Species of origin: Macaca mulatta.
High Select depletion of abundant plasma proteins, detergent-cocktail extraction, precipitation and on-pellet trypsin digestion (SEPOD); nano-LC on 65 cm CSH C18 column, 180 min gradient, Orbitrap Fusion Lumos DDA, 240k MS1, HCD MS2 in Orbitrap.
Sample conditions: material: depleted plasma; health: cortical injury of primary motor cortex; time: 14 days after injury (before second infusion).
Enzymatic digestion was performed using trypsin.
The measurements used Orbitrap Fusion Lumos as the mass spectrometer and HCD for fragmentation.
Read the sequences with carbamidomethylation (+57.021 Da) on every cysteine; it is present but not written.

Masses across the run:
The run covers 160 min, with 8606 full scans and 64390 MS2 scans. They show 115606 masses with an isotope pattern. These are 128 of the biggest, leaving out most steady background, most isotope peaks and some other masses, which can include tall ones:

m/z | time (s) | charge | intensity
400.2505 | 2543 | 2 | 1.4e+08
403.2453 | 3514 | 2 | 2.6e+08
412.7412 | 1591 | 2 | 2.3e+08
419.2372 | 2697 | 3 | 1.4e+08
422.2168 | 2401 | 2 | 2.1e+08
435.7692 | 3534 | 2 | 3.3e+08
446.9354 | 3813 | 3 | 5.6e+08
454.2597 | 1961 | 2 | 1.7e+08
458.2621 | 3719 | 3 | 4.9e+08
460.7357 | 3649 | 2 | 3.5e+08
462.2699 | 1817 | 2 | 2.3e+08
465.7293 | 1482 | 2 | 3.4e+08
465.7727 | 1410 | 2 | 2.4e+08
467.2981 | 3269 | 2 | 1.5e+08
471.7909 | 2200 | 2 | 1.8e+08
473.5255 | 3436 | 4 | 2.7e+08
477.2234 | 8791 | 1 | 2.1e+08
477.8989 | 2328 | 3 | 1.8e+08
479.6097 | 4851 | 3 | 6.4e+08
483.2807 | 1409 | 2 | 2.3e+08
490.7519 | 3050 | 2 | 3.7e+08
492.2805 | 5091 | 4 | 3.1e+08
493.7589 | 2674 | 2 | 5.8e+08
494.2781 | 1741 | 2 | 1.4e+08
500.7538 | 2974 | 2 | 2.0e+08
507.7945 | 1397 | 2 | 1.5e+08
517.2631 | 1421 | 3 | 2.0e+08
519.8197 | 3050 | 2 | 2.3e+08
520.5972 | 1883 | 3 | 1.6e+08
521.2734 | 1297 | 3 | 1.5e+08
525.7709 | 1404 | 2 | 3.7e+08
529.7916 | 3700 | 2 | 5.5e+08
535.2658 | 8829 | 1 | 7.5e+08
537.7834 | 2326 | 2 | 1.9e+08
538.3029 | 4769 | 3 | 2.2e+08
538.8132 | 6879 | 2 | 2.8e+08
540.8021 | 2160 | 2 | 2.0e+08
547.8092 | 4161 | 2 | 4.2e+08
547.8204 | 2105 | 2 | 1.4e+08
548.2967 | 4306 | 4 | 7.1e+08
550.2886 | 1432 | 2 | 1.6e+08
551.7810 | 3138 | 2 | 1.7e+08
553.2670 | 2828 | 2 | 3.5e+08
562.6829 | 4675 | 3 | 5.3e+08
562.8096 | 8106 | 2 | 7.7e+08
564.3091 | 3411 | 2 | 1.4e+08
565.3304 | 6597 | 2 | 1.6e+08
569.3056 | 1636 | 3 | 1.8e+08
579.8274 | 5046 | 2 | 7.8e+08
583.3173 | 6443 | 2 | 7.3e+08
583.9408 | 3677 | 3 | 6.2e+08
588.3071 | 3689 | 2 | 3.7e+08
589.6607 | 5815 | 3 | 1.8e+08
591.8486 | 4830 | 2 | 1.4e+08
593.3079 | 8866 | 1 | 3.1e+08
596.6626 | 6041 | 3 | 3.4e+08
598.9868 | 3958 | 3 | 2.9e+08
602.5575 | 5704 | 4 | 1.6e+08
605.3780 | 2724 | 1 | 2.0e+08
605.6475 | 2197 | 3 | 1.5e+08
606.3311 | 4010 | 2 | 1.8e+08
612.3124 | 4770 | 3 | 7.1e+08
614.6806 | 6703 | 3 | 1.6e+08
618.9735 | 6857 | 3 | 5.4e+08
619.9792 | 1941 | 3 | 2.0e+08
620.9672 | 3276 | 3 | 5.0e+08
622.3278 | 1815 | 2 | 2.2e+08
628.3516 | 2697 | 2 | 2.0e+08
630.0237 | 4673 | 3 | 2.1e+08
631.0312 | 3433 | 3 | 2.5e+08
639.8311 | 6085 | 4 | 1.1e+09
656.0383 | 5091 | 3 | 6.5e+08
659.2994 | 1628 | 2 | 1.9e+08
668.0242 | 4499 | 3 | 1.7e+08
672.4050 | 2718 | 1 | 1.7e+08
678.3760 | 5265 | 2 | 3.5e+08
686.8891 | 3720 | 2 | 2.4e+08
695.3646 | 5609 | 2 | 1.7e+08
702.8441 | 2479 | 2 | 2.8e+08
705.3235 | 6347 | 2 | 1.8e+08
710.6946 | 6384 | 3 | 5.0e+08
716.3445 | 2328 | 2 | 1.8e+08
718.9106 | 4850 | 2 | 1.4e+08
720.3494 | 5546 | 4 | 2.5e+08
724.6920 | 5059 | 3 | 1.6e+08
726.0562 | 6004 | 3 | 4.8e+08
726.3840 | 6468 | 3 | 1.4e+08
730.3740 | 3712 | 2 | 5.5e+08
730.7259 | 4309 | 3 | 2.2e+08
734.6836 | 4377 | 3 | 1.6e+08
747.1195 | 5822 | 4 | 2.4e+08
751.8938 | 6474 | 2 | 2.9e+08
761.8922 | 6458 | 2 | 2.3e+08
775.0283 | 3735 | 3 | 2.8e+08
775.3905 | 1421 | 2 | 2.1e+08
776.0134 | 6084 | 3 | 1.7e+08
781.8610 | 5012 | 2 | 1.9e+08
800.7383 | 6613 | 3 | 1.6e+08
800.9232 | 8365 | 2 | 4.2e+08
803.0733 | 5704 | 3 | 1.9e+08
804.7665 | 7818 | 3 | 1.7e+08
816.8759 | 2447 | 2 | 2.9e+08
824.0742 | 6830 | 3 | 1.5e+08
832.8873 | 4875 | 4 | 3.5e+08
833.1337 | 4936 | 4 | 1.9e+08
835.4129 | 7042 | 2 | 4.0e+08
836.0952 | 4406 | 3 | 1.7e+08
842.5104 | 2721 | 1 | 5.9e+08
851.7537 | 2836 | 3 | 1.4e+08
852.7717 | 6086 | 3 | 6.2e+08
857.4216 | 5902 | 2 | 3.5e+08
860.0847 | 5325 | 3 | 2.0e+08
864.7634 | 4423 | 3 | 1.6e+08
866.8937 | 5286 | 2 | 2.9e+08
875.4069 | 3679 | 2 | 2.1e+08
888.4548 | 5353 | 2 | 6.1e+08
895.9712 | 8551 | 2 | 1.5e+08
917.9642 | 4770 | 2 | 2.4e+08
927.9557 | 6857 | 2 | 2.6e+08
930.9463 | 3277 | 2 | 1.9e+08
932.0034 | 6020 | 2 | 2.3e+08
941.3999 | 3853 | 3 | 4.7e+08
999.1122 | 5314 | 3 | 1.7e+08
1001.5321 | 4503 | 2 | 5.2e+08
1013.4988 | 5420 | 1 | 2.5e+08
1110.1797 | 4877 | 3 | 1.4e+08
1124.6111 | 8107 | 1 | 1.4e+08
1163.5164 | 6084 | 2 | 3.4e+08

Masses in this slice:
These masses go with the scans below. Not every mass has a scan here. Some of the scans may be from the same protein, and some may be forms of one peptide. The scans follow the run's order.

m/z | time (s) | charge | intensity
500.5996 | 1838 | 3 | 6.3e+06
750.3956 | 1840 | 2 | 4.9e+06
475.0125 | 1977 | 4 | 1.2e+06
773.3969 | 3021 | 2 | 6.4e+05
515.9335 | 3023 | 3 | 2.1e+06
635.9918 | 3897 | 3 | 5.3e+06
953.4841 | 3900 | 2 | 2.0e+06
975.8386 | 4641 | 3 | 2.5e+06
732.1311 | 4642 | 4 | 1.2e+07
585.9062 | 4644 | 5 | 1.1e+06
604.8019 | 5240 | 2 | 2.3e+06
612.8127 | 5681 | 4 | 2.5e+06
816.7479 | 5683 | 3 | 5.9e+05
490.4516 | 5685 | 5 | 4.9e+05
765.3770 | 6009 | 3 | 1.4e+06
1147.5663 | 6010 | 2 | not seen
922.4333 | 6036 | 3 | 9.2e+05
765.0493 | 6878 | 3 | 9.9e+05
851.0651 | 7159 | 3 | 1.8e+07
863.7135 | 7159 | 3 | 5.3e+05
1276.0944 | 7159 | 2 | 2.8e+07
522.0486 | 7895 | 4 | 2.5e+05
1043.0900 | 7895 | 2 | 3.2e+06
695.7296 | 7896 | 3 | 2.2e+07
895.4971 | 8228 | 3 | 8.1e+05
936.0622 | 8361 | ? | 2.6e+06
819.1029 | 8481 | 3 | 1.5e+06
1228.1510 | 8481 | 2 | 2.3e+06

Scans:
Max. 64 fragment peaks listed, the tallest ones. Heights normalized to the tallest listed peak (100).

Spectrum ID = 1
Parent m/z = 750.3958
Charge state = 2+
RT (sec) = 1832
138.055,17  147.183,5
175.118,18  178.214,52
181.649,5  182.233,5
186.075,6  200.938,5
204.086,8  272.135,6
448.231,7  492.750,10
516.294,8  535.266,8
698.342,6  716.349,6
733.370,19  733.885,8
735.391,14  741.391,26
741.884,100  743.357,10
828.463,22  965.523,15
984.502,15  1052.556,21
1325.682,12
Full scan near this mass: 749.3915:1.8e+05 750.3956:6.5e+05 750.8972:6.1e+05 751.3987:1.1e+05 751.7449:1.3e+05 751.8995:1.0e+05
Rank 1: SGFRSHALQLNNR (prob. 99%)
Peak annotations: 175.118: y1, 272.135: y2-NH3, 448.231: b4, 492.750: b9^2, 516.294: y4, 535.266: b5, 741.391: precursor-H2O^2, 741.884: precursor-NH3^2, 743.357: b7, 828.463: y7, 965.523: y8, 984.502: b9, 1052.556: y9, 1325.682: b12

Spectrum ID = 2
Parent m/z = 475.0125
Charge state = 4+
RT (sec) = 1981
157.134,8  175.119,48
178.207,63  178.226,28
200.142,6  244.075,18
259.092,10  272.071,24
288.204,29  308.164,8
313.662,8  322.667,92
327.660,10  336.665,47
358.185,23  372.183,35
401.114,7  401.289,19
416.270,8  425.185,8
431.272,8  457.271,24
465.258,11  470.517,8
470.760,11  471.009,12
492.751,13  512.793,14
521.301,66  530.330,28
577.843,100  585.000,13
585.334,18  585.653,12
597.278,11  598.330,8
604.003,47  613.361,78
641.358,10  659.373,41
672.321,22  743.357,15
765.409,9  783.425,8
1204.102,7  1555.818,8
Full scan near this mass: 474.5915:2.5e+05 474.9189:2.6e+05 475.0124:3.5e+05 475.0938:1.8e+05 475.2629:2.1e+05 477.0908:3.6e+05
Against scan 1, the neutral mass is about 397.24 Da heavier. The peaks in common include scan 1's b7, b9^2 and y1.
Rank 1: SGFRSHALQLNNRQIR (prob. 99%)
Peak annotations: 175.119: y1, 288.204: y2, 327.660: b6-H2O^2, 336.665: b6^2, 372.183: b7^2, 457.271: y7^2, 470.517: precursor-H2O^4, 470.760: precursor-NH3^4, 471.009: precursor-NH3^4 M+1, 492.751: b9^2, 512.793: y8-NH3^2, 521.301: y8^2, 577.843: y9^2, 585.000: y14^3, 585.334: y14^3 M+1, 604.003: y15^3, 613.361: y10^2, 672.321: b6, 743.357: b7, 783.425: y6-NH3

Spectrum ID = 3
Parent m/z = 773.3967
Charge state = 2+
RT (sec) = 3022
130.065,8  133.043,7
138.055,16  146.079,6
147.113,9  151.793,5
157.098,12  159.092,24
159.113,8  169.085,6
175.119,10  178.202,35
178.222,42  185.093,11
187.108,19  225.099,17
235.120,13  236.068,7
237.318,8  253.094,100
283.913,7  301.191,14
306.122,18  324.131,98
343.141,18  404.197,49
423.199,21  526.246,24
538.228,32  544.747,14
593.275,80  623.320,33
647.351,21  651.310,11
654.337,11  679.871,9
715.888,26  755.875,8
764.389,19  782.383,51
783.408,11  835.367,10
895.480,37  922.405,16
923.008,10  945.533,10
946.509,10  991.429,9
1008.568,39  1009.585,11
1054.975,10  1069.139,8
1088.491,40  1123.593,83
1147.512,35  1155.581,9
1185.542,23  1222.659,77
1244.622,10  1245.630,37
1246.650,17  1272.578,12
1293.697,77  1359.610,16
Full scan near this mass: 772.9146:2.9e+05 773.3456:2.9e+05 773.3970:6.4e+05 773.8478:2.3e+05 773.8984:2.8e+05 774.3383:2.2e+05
Rank 1: DHAVDLIQKGYMR (prob. 99%)
Peak annotations: 175.119: y1, 225.099: a2, 253.094: b2, 306.122: b3-H2O, 324.131: b3, 423.199: b4, 526.246: y4, 538.228: b5, 647.351: y11^2, 651.310: b6, 654.337: y5, 715.888: y12^2, 764.389: b7, 895.480: y7, 1008.568: y8, 1123.593: y9, 1222.659: y10, 1293.697: y11
Likely also present: WSSPPQCEGLPCK (2+), giving 147.113: y1, 404.197: y3, 991.429: y8, 1088.491: y9, 1185.542: y10, 1272.578: y11, 1359.610: y12

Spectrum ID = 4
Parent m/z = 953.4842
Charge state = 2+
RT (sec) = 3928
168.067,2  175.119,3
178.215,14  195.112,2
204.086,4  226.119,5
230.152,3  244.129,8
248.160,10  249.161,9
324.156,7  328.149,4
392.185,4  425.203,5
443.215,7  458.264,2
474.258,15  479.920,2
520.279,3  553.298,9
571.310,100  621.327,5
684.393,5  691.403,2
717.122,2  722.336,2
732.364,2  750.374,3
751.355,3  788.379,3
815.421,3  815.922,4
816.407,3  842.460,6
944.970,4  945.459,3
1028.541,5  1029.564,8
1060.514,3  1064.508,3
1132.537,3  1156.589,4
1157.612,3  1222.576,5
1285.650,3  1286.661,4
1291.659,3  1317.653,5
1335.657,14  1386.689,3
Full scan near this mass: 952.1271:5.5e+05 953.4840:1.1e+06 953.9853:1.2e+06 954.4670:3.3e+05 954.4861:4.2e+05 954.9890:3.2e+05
Rank 1: YLDKTEQWSALPPETK (prob. 99%)
Peak annotations: 195.112: int. PP, 230.152: y2-H2O, 244.129: int. DK, 248.160: y2, 249.161: a2, 324.156: int. PPE, 328.149: int. PET, 392.185: b3, 425.203: int. PPET, 458.264: int. LDKT, 474.258: y4, 520.279: b4, 553.298: y5-H2O, 571.310: y5, 621.327: b5, 684.393: y6, 732.364: b6-H2O, 750.374: b6, 815.421: y14^2, 815.922: y14^2 M+1, 842.460: y8, 944.970: precursor-NH3^2, 1028.541: y9, 1064.508: b8, 1156.589: y10, 1222.576: b10, 1285.650: y11, 1286.661: y11 M+1, 1317.653: b11-H2O, 1335.657: b11, 1386.689: y12

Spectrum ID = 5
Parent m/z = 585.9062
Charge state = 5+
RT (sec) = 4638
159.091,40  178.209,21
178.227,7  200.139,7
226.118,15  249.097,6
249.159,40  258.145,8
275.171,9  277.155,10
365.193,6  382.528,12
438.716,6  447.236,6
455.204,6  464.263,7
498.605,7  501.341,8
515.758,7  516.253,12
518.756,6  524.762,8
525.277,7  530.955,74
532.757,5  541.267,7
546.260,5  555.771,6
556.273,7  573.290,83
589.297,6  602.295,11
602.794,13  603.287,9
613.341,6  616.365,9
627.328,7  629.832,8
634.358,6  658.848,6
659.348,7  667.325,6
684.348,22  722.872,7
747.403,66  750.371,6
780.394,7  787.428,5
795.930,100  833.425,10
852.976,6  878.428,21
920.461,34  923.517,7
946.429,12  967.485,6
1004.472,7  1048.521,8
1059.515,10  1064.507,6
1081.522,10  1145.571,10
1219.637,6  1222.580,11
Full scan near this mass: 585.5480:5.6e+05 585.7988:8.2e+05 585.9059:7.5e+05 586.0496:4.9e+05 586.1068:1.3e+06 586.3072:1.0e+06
Against scan 4, this peptide measures about 1019.54 Da heavier. The peaks in common include that scan's b6, b8 and b10.
Rank 1: YLDKTEQWSALPPETKDHAVDLIQK (prob. 99%)
Peak annotations: 159.091: immonium W, 249.159: a2, 258.145: y2-NH3, 275.171: y2, 277.155: b2, 498.605: y13^3, 501.341: y4, 530.955: y14^3, 532.757: b8^2, 616.365: y5, 634.358: y11^2, 747.403: y13^2, 750.371: b6, 795.930: y14^2, 878.428: b7, 1064.507: b8, 1222.580: b10
Likely also present: QHVVYGPWNLPQSGYSHLTR (4+), giving 365.193: b3, 464.263: b4, 613.341: y5, 627.328: b5, 684.348: b6, 833.425: y7, 920.461: y8, 967.485: b8, 1048.521: y9, 1081.522: b9, 1145.571: y10

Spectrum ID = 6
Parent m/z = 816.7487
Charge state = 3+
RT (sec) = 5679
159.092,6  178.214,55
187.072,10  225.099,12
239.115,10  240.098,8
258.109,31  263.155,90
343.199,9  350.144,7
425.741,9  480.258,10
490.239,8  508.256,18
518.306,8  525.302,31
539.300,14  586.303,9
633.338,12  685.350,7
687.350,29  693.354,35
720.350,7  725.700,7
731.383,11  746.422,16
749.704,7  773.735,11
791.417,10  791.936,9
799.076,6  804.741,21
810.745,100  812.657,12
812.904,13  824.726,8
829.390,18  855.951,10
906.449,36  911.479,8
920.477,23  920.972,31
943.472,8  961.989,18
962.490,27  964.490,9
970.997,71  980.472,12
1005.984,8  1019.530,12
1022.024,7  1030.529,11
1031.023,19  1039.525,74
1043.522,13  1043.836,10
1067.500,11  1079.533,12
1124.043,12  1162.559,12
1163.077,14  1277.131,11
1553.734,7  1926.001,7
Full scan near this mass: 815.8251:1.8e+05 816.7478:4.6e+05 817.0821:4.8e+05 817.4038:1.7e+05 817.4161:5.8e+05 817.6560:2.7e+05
Rank 1: EGAIHTEELVYELNPLDHRGR (prob. 99%)
Peak annotations: 187.072: b2, 239.115: int. HT, 240.098: b3-H2O, 258.109: b3, 263.155: y4^2, 425.741: y7^2, 480.258: a5, 490.239: b5-H2O, 508.256: b5, 525.302: y4, 539.300: y9^2, 685.350: y11^2, 773.735: y20^3, 810.745: precursor-H2O^3, 855.951: y14^2, 920.477: y15^2, 920.972: y15^2 M+1, 961.989: y16-H2O^2, 962.490: y16-H2O^2 M+1, 970.997: y16^2, 980.472: b9, 1030.529: y17-H2O^2, 1031.023: y17-NH3^2, 1039.525: y17^2, 1079.533: b10

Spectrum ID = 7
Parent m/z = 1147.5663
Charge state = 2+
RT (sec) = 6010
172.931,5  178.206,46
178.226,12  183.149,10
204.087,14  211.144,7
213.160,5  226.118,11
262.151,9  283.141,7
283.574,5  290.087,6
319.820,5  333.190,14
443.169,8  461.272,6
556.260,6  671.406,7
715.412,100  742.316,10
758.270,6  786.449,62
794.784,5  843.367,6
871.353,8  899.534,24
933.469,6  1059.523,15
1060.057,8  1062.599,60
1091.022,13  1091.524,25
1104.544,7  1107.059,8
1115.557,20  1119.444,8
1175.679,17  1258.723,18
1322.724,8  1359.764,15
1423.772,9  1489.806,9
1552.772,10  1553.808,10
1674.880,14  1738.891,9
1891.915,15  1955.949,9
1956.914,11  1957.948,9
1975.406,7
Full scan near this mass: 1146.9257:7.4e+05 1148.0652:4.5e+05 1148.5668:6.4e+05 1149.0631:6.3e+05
Rank 1: LPQGCGEQ[Deamidated]TM[Oxidation]IYLAPTLAASR (prob. 98%)
Peak annotations: 183.149: a2, 211.144: b2, 226.118: int. PQ, 262.151: y2, 283.141: int. PQG, 333.190: y3, 443.169: int. PQGC, 556.260: b5, 715.412: y7, 742.316: b7, 786.449: y8, 843.367: a8, 871.353: b8, 899.534: y9, 1062.599: y10, 1091.022: y20^2, 1091.524: y20^2 M+1, 1119.444: b10, 1175.679: y11, 1258.723: y12-CH4SO, 1322.724: y12, 1359.764: y13-CH4SO, 1423.772: y13, 1674.880: y16-CH4SO, 1738.891: y16, 1955.949: y18

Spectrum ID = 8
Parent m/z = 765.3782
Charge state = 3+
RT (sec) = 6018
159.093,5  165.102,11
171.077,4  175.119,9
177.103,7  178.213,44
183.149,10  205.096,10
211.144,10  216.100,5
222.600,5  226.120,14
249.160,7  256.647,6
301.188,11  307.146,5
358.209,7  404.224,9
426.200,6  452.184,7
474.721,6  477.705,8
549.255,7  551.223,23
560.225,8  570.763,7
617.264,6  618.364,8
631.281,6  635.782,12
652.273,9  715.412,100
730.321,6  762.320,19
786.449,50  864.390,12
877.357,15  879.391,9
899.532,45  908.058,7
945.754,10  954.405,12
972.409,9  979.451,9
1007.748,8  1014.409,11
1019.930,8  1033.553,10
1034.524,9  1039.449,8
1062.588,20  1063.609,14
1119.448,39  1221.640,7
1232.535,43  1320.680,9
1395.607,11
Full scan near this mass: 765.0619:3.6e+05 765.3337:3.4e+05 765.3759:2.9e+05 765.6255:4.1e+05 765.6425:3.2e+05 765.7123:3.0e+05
Rank 1: LPQ[Deamidated]GCGEQTM[Oxidation]IYLAPTLAASR (prob. 45%); alternatively LPQGCGEQ[Deamidated]TM[Oxidation]IYLAPTLAASR (prob. 45%)
These differ only in where the modification sits.
Peak annotations (first sequence): 175.119: y1, 183.149: a2, 211.144: b2, 358.209: y7^2, 404.224: y4, 618.364: y6, 715.412: y7, 786.449: y8, 899.532: y9, 954.405: b9-H2O, 972.409: b9, 1062.588: y10, 1119.448: b10, 1232.535: b11, 1395.607: b12

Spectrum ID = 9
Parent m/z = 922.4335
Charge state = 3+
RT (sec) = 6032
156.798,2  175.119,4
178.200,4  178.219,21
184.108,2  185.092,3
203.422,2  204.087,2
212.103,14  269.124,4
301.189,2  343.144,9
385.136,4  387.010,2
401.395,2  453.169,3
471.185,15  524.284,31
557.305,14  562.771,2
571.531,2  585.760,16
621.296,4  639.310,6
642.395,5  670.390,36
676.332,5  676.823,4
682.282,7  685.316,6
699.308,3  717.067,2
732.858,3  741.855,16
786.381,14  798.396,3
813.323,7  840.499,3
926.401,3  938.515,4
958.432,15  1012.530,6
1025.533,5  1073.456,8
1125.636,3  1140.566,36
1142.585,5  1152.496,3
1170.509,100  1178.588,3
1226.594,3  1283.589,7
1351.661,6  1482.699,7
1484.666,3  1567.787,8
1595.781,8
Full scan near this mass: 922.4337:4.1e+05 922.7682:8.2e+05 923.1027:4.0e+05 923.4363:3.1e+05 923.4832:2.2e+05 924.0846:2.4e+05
Rank 1: GRTLEIPGNSDPNMIPDGDFN[Deamidated]SYVR (prob. 99%)
Peak annotations: 175.119: y1, 184.108: int. PN-CO, 212.103: int. PN, 269.124: int. PGN, 343.144: int. PNM, 385.136: int. PDGD, 471.185: int. PGNSD, 524.284: y4, 557.305: b5, 585.760: y10^2, 621.296: y5-H2O, 639.310: y5, 642.395: a6, 670.390: b6, 676.332: b13^2, 699.308: y12-NH3^2, 732.858: b14-H2O^2, 741.855: b14^2, 786.381: y6, 798.396: b15^2, 938.515: b9, 958.432: y8, 1025.533: b10, 1073.456: y9, 1140.566: b11, 1152.496: y10-H2O, 1170.509: y10, 1283.589: y11, 1351.661: b13, 1482.699: b14, 1567.787: a15, 1595.781: b15

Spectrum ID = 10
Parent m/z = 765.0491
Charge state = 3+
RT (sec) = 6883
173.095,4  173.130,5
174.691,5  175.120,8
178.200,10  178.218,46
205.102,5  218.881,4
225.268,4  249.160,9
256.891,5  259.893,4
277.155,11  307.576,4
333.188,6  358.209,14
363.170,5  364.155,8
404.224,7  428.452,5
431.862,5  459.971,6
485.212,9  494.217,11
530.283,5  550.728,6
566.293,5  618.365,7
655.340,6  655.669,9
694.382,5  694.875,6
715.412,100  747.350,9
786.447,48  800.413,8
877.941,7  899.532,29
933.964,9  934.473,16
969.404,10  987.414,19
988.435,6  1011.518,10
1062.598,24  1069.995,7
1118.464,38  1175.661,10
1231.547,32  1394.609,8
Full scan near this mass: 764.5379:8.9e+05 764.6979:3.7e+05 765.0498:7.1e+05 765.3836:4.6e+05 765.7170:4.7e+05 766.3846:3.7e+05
Relative to scan 7, this peptide measures about 0.99 Da lighter. Recurring here: scan 7's y3, y7, y8, y9 and y10. Moved by the same mass: that scan's b10 to 1118.464.
Rank 1: LPQGCGEQTM[Oxidation]IYLAPTLAASR (prob. 85%); alternatively LP[Oxidation]QGCGEQTMIYLAPTLAASR (prob. 5%)
These differ only in where the modification sits.
Peak annotations (first sequence): 175.120: y1, 249.160: int. IY-CO, 277.155: int. IY, 333.188: y3, 358.209: y7^2, 404.224: y4, 618.365: y6, 715.412: y7, 786.447: y8, 899.532: y9, 1062.598: y10, 1118.464: b10, 1231.547: b11, 1394.609: b12

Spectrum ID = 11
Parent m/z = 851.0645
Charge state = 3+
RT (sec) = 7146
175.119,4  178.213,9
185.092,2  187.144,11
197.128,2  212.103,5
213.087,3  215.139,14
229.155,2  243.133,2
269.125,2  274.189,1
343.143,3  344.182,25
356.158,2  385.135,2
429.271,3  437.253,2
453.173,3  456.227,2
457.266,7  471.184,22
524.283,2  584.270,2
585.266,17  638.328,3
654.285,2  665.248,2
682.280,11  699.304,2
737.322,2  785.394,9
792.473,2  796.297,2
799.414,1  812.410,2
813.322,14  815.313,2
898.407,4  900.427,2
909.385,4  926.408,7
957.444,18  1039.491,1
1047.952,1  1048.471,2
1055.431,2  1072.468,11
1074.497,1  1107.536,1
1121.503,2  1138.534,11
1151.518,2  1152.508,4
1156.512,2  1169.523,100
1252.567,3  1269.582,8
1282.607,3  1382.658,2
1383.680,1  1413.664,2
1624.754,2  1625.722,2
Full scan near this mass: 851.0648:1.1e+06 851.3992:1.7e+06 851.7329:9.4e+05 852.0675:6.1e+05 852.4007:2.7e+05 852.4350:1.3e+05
Rank 1: TLEIPGNSDPNMIPDGDFNSYVR (prob. 99%)
Peak annotations: 175.119: y1, 185.092: int. DP-CO, 187.144: a2, 197.128: b2-H2O, 212.103: int. PN, 213.087: int. DP, 215.139: b2, 243.133: int. LE, 269.125: int. PGN, 274.189: y2, 343.143: int. PNM, 344.182: b3, 356.158: int. PGNS, 385.135: int. PDGD, 429.271: a4, 437.253: y3, 456.227: int. PNMI, 457.266: b4, 471.184: int. PGNSD, 524.283: y4, 585.266: y10^2, 638.328: y5, 785.394: y6, 812.410: b8, 900.427: y7, 957.444: y8, 1047.952: y19^2, 1055.431: y9-NH3, 1072.468: y9, 1121.503: b11-NH3, 1138.534: b11, 1151.518: y10-H2O, 1152.508: y10-NH3, 1169.523: y10, 1252.567: b12-NH3, 1269.582: b12, 1282.607: y11, 1382.658: b13, 1413.664: y12, 1624.754: y14

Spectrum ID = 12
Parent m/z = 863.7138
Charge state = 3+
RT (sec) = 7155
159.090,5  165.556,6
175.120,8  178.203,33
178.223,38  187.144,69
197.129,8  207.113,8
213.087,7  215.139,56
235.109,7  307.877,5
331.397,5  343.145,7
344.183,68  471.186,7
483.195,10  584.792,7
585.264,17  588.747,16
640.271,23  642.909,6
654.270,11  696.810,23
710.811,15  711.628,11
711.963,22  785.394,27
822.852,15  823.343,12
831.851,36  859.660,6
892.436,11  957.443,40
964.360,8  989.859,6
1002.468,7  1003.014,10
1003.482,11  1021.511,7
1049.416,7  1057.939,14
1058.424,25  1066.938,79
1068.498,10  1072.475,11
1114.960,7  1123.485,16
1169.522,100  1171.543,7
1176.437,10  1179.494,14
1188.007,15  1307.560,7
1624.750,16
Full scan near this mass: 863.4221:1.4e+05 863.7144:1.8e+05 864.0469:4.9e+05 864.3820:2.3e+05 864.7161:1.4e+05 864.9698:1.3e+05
Rank 1: TLEIPGNSDPNMIPDGDFNSYVR with a calcium ion in place of two protons (+37.947 Da); the site is not settled (prob. 40%)
Peak annotations: 175.120: y1, 187.144: a2, 197.129: b2-H2O, 213.087: int. PD, 215.139: b2, 343.145: int. PNM, 344.183: b3, 585.264: y10^2, 785.394: y6, 957.443: y8, 1057.939: y19-H2O^2, 1058.424: y19-NH3^2, 1066.938: y19^2, 1072.475: y9, 1114.960: y20-NH3^2, 1123.485: y20^2, 1169.522: y10, 1179.494: y21-NH3^2, 1188.007: y21^2, 1624.750: y14

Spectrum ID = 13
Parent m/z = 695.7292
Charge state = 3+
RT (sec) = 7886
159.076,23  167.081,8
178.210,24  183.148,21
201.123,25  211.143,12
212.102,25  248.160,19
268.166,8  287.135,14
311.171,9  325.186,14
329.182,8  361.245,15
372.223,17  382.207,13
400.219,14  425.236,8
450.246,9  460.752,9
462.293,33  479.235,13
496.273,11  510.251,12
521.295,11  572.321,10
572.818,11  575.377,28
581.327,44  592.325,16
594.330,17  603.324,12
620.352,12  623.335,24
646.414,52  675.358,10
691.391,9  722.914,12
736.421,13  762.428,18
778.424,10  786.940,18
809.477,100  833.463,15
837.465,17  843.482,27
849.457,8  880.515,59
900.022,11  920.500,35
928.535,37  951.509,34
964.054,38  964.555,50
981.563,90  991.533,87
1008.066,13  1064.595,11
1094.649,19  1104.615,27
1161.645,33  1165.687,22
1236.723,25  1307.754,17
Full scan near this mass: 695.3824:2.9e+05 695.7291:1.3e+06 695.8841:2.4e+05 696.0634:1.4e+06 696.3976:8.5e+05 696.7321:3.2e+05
Rank 1: ASAGLLGAHAAAITAYALTLTK (prob. 99%)
Peak annotations: 159.076: b2, 212.102: b3-H2O, 248.160: y2, 287.135: b4, 329.182: int. SAGL, 361.245: y3, 372.223: a5, 382.207: b5-H2O, 400.219: b5, 425.236: b10^2, 460.752: b11^2, 462.293: y4, 496.273: b12^2, 575.377: y5, 594.330: b14-H2O^2, 646.414: y6, 722.914: y14^2, 778.424: b9, 786.940: y16^2, 809.477: y7, 843.482: y17^2, 849.457: b10, 880.515: y8, 900.022: y18^2, 920.500: b11, 928.535: y19^2, 964.054: y20^2, 964.555: y20^2 M+1, 981.563: y9, 991.533: b12, 1094.649: y10, 1104.615: b13, 1165.687: y11, 1236.723: y12, 1307.754: y13
Likely also present: EVPLNTIIFMGR (2+), giving 510.251: y4, 623.335: y5, 736.421: y6, 837.465: y7, 951.509: y8, 1064.595: y9, 1161.645: y10

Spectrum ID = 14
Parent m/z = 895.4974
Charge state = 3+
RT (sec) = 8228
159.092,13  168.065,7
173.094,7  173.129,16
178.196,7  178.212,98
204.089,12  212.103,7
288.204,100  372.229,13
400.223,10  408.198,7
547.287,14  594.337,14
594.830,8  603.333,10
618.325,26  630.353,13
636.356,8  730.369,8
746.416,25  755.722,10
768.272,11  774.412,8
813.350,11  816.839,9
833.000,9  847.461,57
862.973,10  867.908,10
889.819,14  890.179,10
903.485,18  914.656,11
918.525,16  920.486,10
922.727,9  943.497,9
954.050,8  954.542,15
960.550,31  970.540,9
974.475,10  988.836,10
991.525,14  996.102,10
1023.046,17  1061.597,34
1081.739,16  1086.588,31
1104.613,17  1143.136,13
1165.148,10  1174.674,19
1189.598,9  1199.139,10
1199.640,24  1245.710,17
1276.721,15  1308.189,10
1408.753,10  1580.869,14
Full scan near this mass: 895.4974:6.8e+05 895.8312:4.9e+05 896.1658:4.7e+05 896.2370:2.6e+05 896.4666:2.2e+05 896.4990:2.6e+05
Compared with scan 13, this peptide measures about 599.30 Da heavier. Recurring here: scan 13's b5, b11, b12 and b13. Shifted by that mass: scan 13's y2 to 847.461 (y8 here), y3 to 960.550 (y9 here), y4 to 1061.597 (y10 here), y5 to 1174.674 (y11 here), y6 to 1245.710 (y12 here).
Rank 1: ASAGLLGAHAAAITAYALTLTKASGDLR (prob. 99%)
Peak annotations: 173.094: int. TA, 212.103: b3-H2O, 288.204: y2, 400.223: b5, 547.287: y5, 594.337: b14-H2O^2, 603.333: b14^2, 618.325: y6, 746.416: y7, 847.461: y8, 862.973: b19^2, 889.819: precursor-NH3^3, 918.525: y18^2, 920.486: b11, 954.050: y19^2, 960.550: y9, 991.525: b12, 1061.597: y10, 1086.588: y22^2, 1104.613: b13, 1143.136: y23^2, 1174.674: y11, 1199.139: b26^2, 1199.640: b26^2 M+1, 1245.710: y12, 1276.721: b15, 1408.753: y13, 1580.869: y15

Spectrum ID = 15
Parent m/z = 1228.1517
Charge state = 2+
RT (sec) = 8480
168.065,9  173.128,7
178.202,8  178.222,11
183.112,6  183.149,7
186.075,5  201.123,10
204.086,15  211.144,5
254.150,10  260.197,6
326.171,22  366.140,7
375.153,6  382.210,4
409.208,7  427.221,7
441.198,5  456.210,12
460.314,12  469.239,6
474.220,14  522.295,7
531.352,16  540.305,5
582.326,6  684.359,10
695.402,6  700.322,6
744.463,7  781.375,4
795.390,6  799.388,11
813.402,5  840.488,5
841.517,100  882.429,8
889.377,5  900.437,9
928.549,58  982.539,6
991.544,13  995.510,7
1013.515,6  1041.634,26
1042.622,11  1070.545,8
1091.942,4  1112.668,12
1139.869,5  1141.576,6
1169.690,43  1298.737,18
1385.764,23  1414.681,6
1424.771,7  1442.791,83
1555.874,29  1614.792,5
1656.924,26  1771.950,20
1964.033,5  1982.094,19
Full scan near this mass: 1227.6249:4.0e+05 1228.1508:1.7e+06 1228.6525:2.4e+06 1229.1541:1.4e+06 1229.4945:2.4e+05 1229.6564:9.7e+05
Rank 1: VTASDPLDTLGSEGALSPGGVASLLK (prob. 99%)
Peak annotations: 173.128: a2, 183.112: b2-H2O, 183.149: int. PL-CO, 201.123: b2, 211.144: int. PL, 254.150: b3-H2O, 260.197: y2, 326.171: int. DPL, 375.153: int. TASD, 382.210: int. PGGVA, 427.221: int. PLDT, 441.198: int. DPLD, 456.210: b5-H2O, 460.314: y4, 469.239: int. PGGVAS, 474.220: b5, 531.352: y5, 540.305: int. PLDTL, 684.359: b7, 744.463: y8, 781.375: b8-H2O, 799.388: b8, 841.517: y9, 882.429: b9-H2O, 900.437: b9, 928.549: y10, 982.539: y21-H2O^2, 991.544: y21^2, 995.510: b10-H2O, 1013.515: b10, 1041.634: y11, 1070.545: b11, 1112.668: y12, 1169.690: y13, 1298.737: y14, 1385.764: y15, 1414.681: b15, 1424.771: y16-H2O, 1442.791: y16, 1555.874: y17, 1614.792: b17, 1656.924: y18, 1771.950: y19, 1982.094: y21

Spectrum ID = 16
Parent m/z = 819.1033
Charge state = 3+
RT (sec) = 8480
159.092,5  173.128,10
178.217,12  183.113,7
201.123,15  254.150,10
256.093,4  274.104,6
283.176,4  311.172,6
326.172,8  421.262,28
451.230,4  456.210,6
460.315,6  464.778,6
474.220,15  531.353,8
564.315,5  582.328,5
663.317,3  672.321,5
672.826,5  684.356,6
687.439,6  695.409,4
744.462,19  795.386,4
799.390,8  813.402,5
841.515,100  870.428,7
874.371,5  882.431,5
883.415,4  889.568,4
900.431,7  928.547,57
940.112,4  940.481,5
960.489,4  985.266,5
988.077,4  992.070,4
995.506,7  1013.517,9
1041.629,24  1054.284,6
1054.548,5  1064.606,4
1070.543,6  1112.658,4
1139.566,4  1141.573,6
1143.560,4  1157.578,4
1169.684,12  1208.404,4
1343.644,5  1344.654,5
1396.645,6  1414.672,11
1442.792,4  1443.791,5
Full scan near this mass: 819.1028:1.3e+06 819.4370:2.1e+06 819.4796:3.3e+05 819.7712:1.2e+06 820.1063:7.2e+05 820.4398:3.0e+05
Same neutral mass as scan 15, at another charge and at about the same time. Recurring here: that scan's y5, y8, y9, y10, y11, y12, y13 and y16.
Rank 1: VTASDPLDTLGSEGALSPGGVASLLK (prob. 99%)
Peak annotations: 173.128: a2, 183.113: b2-H2O, 201.123: b2, 254.150: b3-H2O, 256.093: int. ASD-H2O, 274.104: int. ASD, 311.172: int. PGGV, 326.172: int. DPL, 421.262: y9^2, 456.210: b5-H2O, 460.315: y4, 464.778: y10^2, 474.220: b5, 531.353: y5, 684.356: b7, 687.439: y7, 744.462: y8, 799.390: b8, 841.515: y9, 882.431: b9-H2O, 900.431: b9, 928.547: y10, 995.506: b10-H2O, 1013.517: b10, 1041.629: y11, 1070.543: b11, 1112.658: y12, 1139.566: b12-H2O, 1157.578: b12, 1169.684: y13, 1343.644: b14, 1344.654: b14 M+1, 1396.645: b15-H2O, 1414.672: b15, 1442.792: y16, 1443.791: y16 M+1

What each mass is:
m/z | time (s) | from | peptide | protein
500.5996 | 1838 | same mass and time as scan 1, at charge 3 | SGFRSHALQLNNR | C4B
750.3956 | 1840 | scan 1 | SGFRSHALQLNNR | C4B
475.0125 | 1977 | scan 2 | SGFRSHALQLNNRQIR | C4B
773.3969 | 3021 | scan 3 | DHAVDLIQKGYMR | C4B
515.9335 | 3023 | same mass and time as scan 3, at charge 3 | DHAVDLIQKGYMR | C4B
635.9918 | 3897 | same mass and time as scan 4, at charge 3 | YLDKTEQWSALPPETK | C4B
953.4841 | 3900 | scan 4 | YLDKTEQWSALPPETK | C4B
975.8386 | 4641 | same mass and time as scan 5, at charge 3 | YLDKTEQWSALPPETKDHAVDLIQK | C4B
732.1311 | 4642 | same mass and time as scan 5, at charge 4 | YLDKTEQWSALPPETKDHAVDLIQK | C4B
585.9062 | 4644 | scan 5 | YLDKTEQWSALPPETKDHAVDLIQK | C4B
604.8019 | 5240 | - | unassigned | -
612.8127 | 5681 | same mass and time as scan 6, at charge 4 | EGAIHTEELVYELNPLDHRGR | C4B
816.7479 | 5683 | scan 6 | EGAIHTEELVYELNPLDHRGR | C4B
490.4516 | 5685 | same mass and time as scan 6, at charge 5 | EGAIHTEELVYELNPLDHRGR | C4B
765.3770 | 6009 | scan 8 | LPQ[Deamidated]GCGEQTM[Oxidation]IYLAPTLAASR (site uncertain) | C4B
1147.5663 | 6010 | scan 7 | LPQGCGEQ[Deamidated]TM[Oxidation]IYLAPTLAASR | C4B
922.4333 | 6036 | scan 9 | GRTLEIPGNSDPNMIPDGDFN[Deamidated]SYVR | C4B
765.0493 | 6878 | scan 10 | LPQGCGEQTM[Oxidation]IYLAPTLAASR (site uncertain) | C4B
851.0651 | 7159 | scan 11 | TLEIPGNSDPNMIPDGDFNSYVR | C4B
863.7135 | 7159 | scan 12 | TLEIPGNSDPNMIPDGDFNSYVR with a calcium ion in place of two protons (+37.947 Da) (unlocalised) (only a guess) | C4B, if the peptide is right
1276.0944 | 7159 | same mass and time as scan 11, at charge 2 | TLEIPGNSDPNMIPDGDFNSYVR | C4B
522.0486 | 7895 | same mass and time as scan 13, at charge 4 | ASAGLLGAHAAAITAYALTLTK | C4B
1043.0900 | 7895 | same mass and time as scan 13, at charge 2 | ASAGLLGAHAAAITAYALTLTK | C4B
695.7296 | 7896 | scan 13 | ASAGLLGAHAAAITAYALTLTK | C4B
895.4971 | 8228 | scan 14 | ASAGLLGAHAAAITAYALTLTKASGDLR | C4B
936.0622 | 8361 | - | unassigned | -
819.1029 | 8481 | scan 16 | VTASDPLDTLGSEGALSPGGVASLLK | C4B
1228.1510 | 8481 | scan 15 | VTASDPLDTLGSEGALSPGGVASLLK | C4B

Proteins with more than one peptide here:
- Scans 1, 2, 3, 4, 5, 6, 7, 8, 9, 10, 11, 13, 14, 15 and 16: 12 peptides of Complement C4-B preproprotein (C4B, H9YW54). These scans cover residues 936-1055, 1183-1210 and 1337-1352 of its 1744 residues. Scan 12 may belong here too.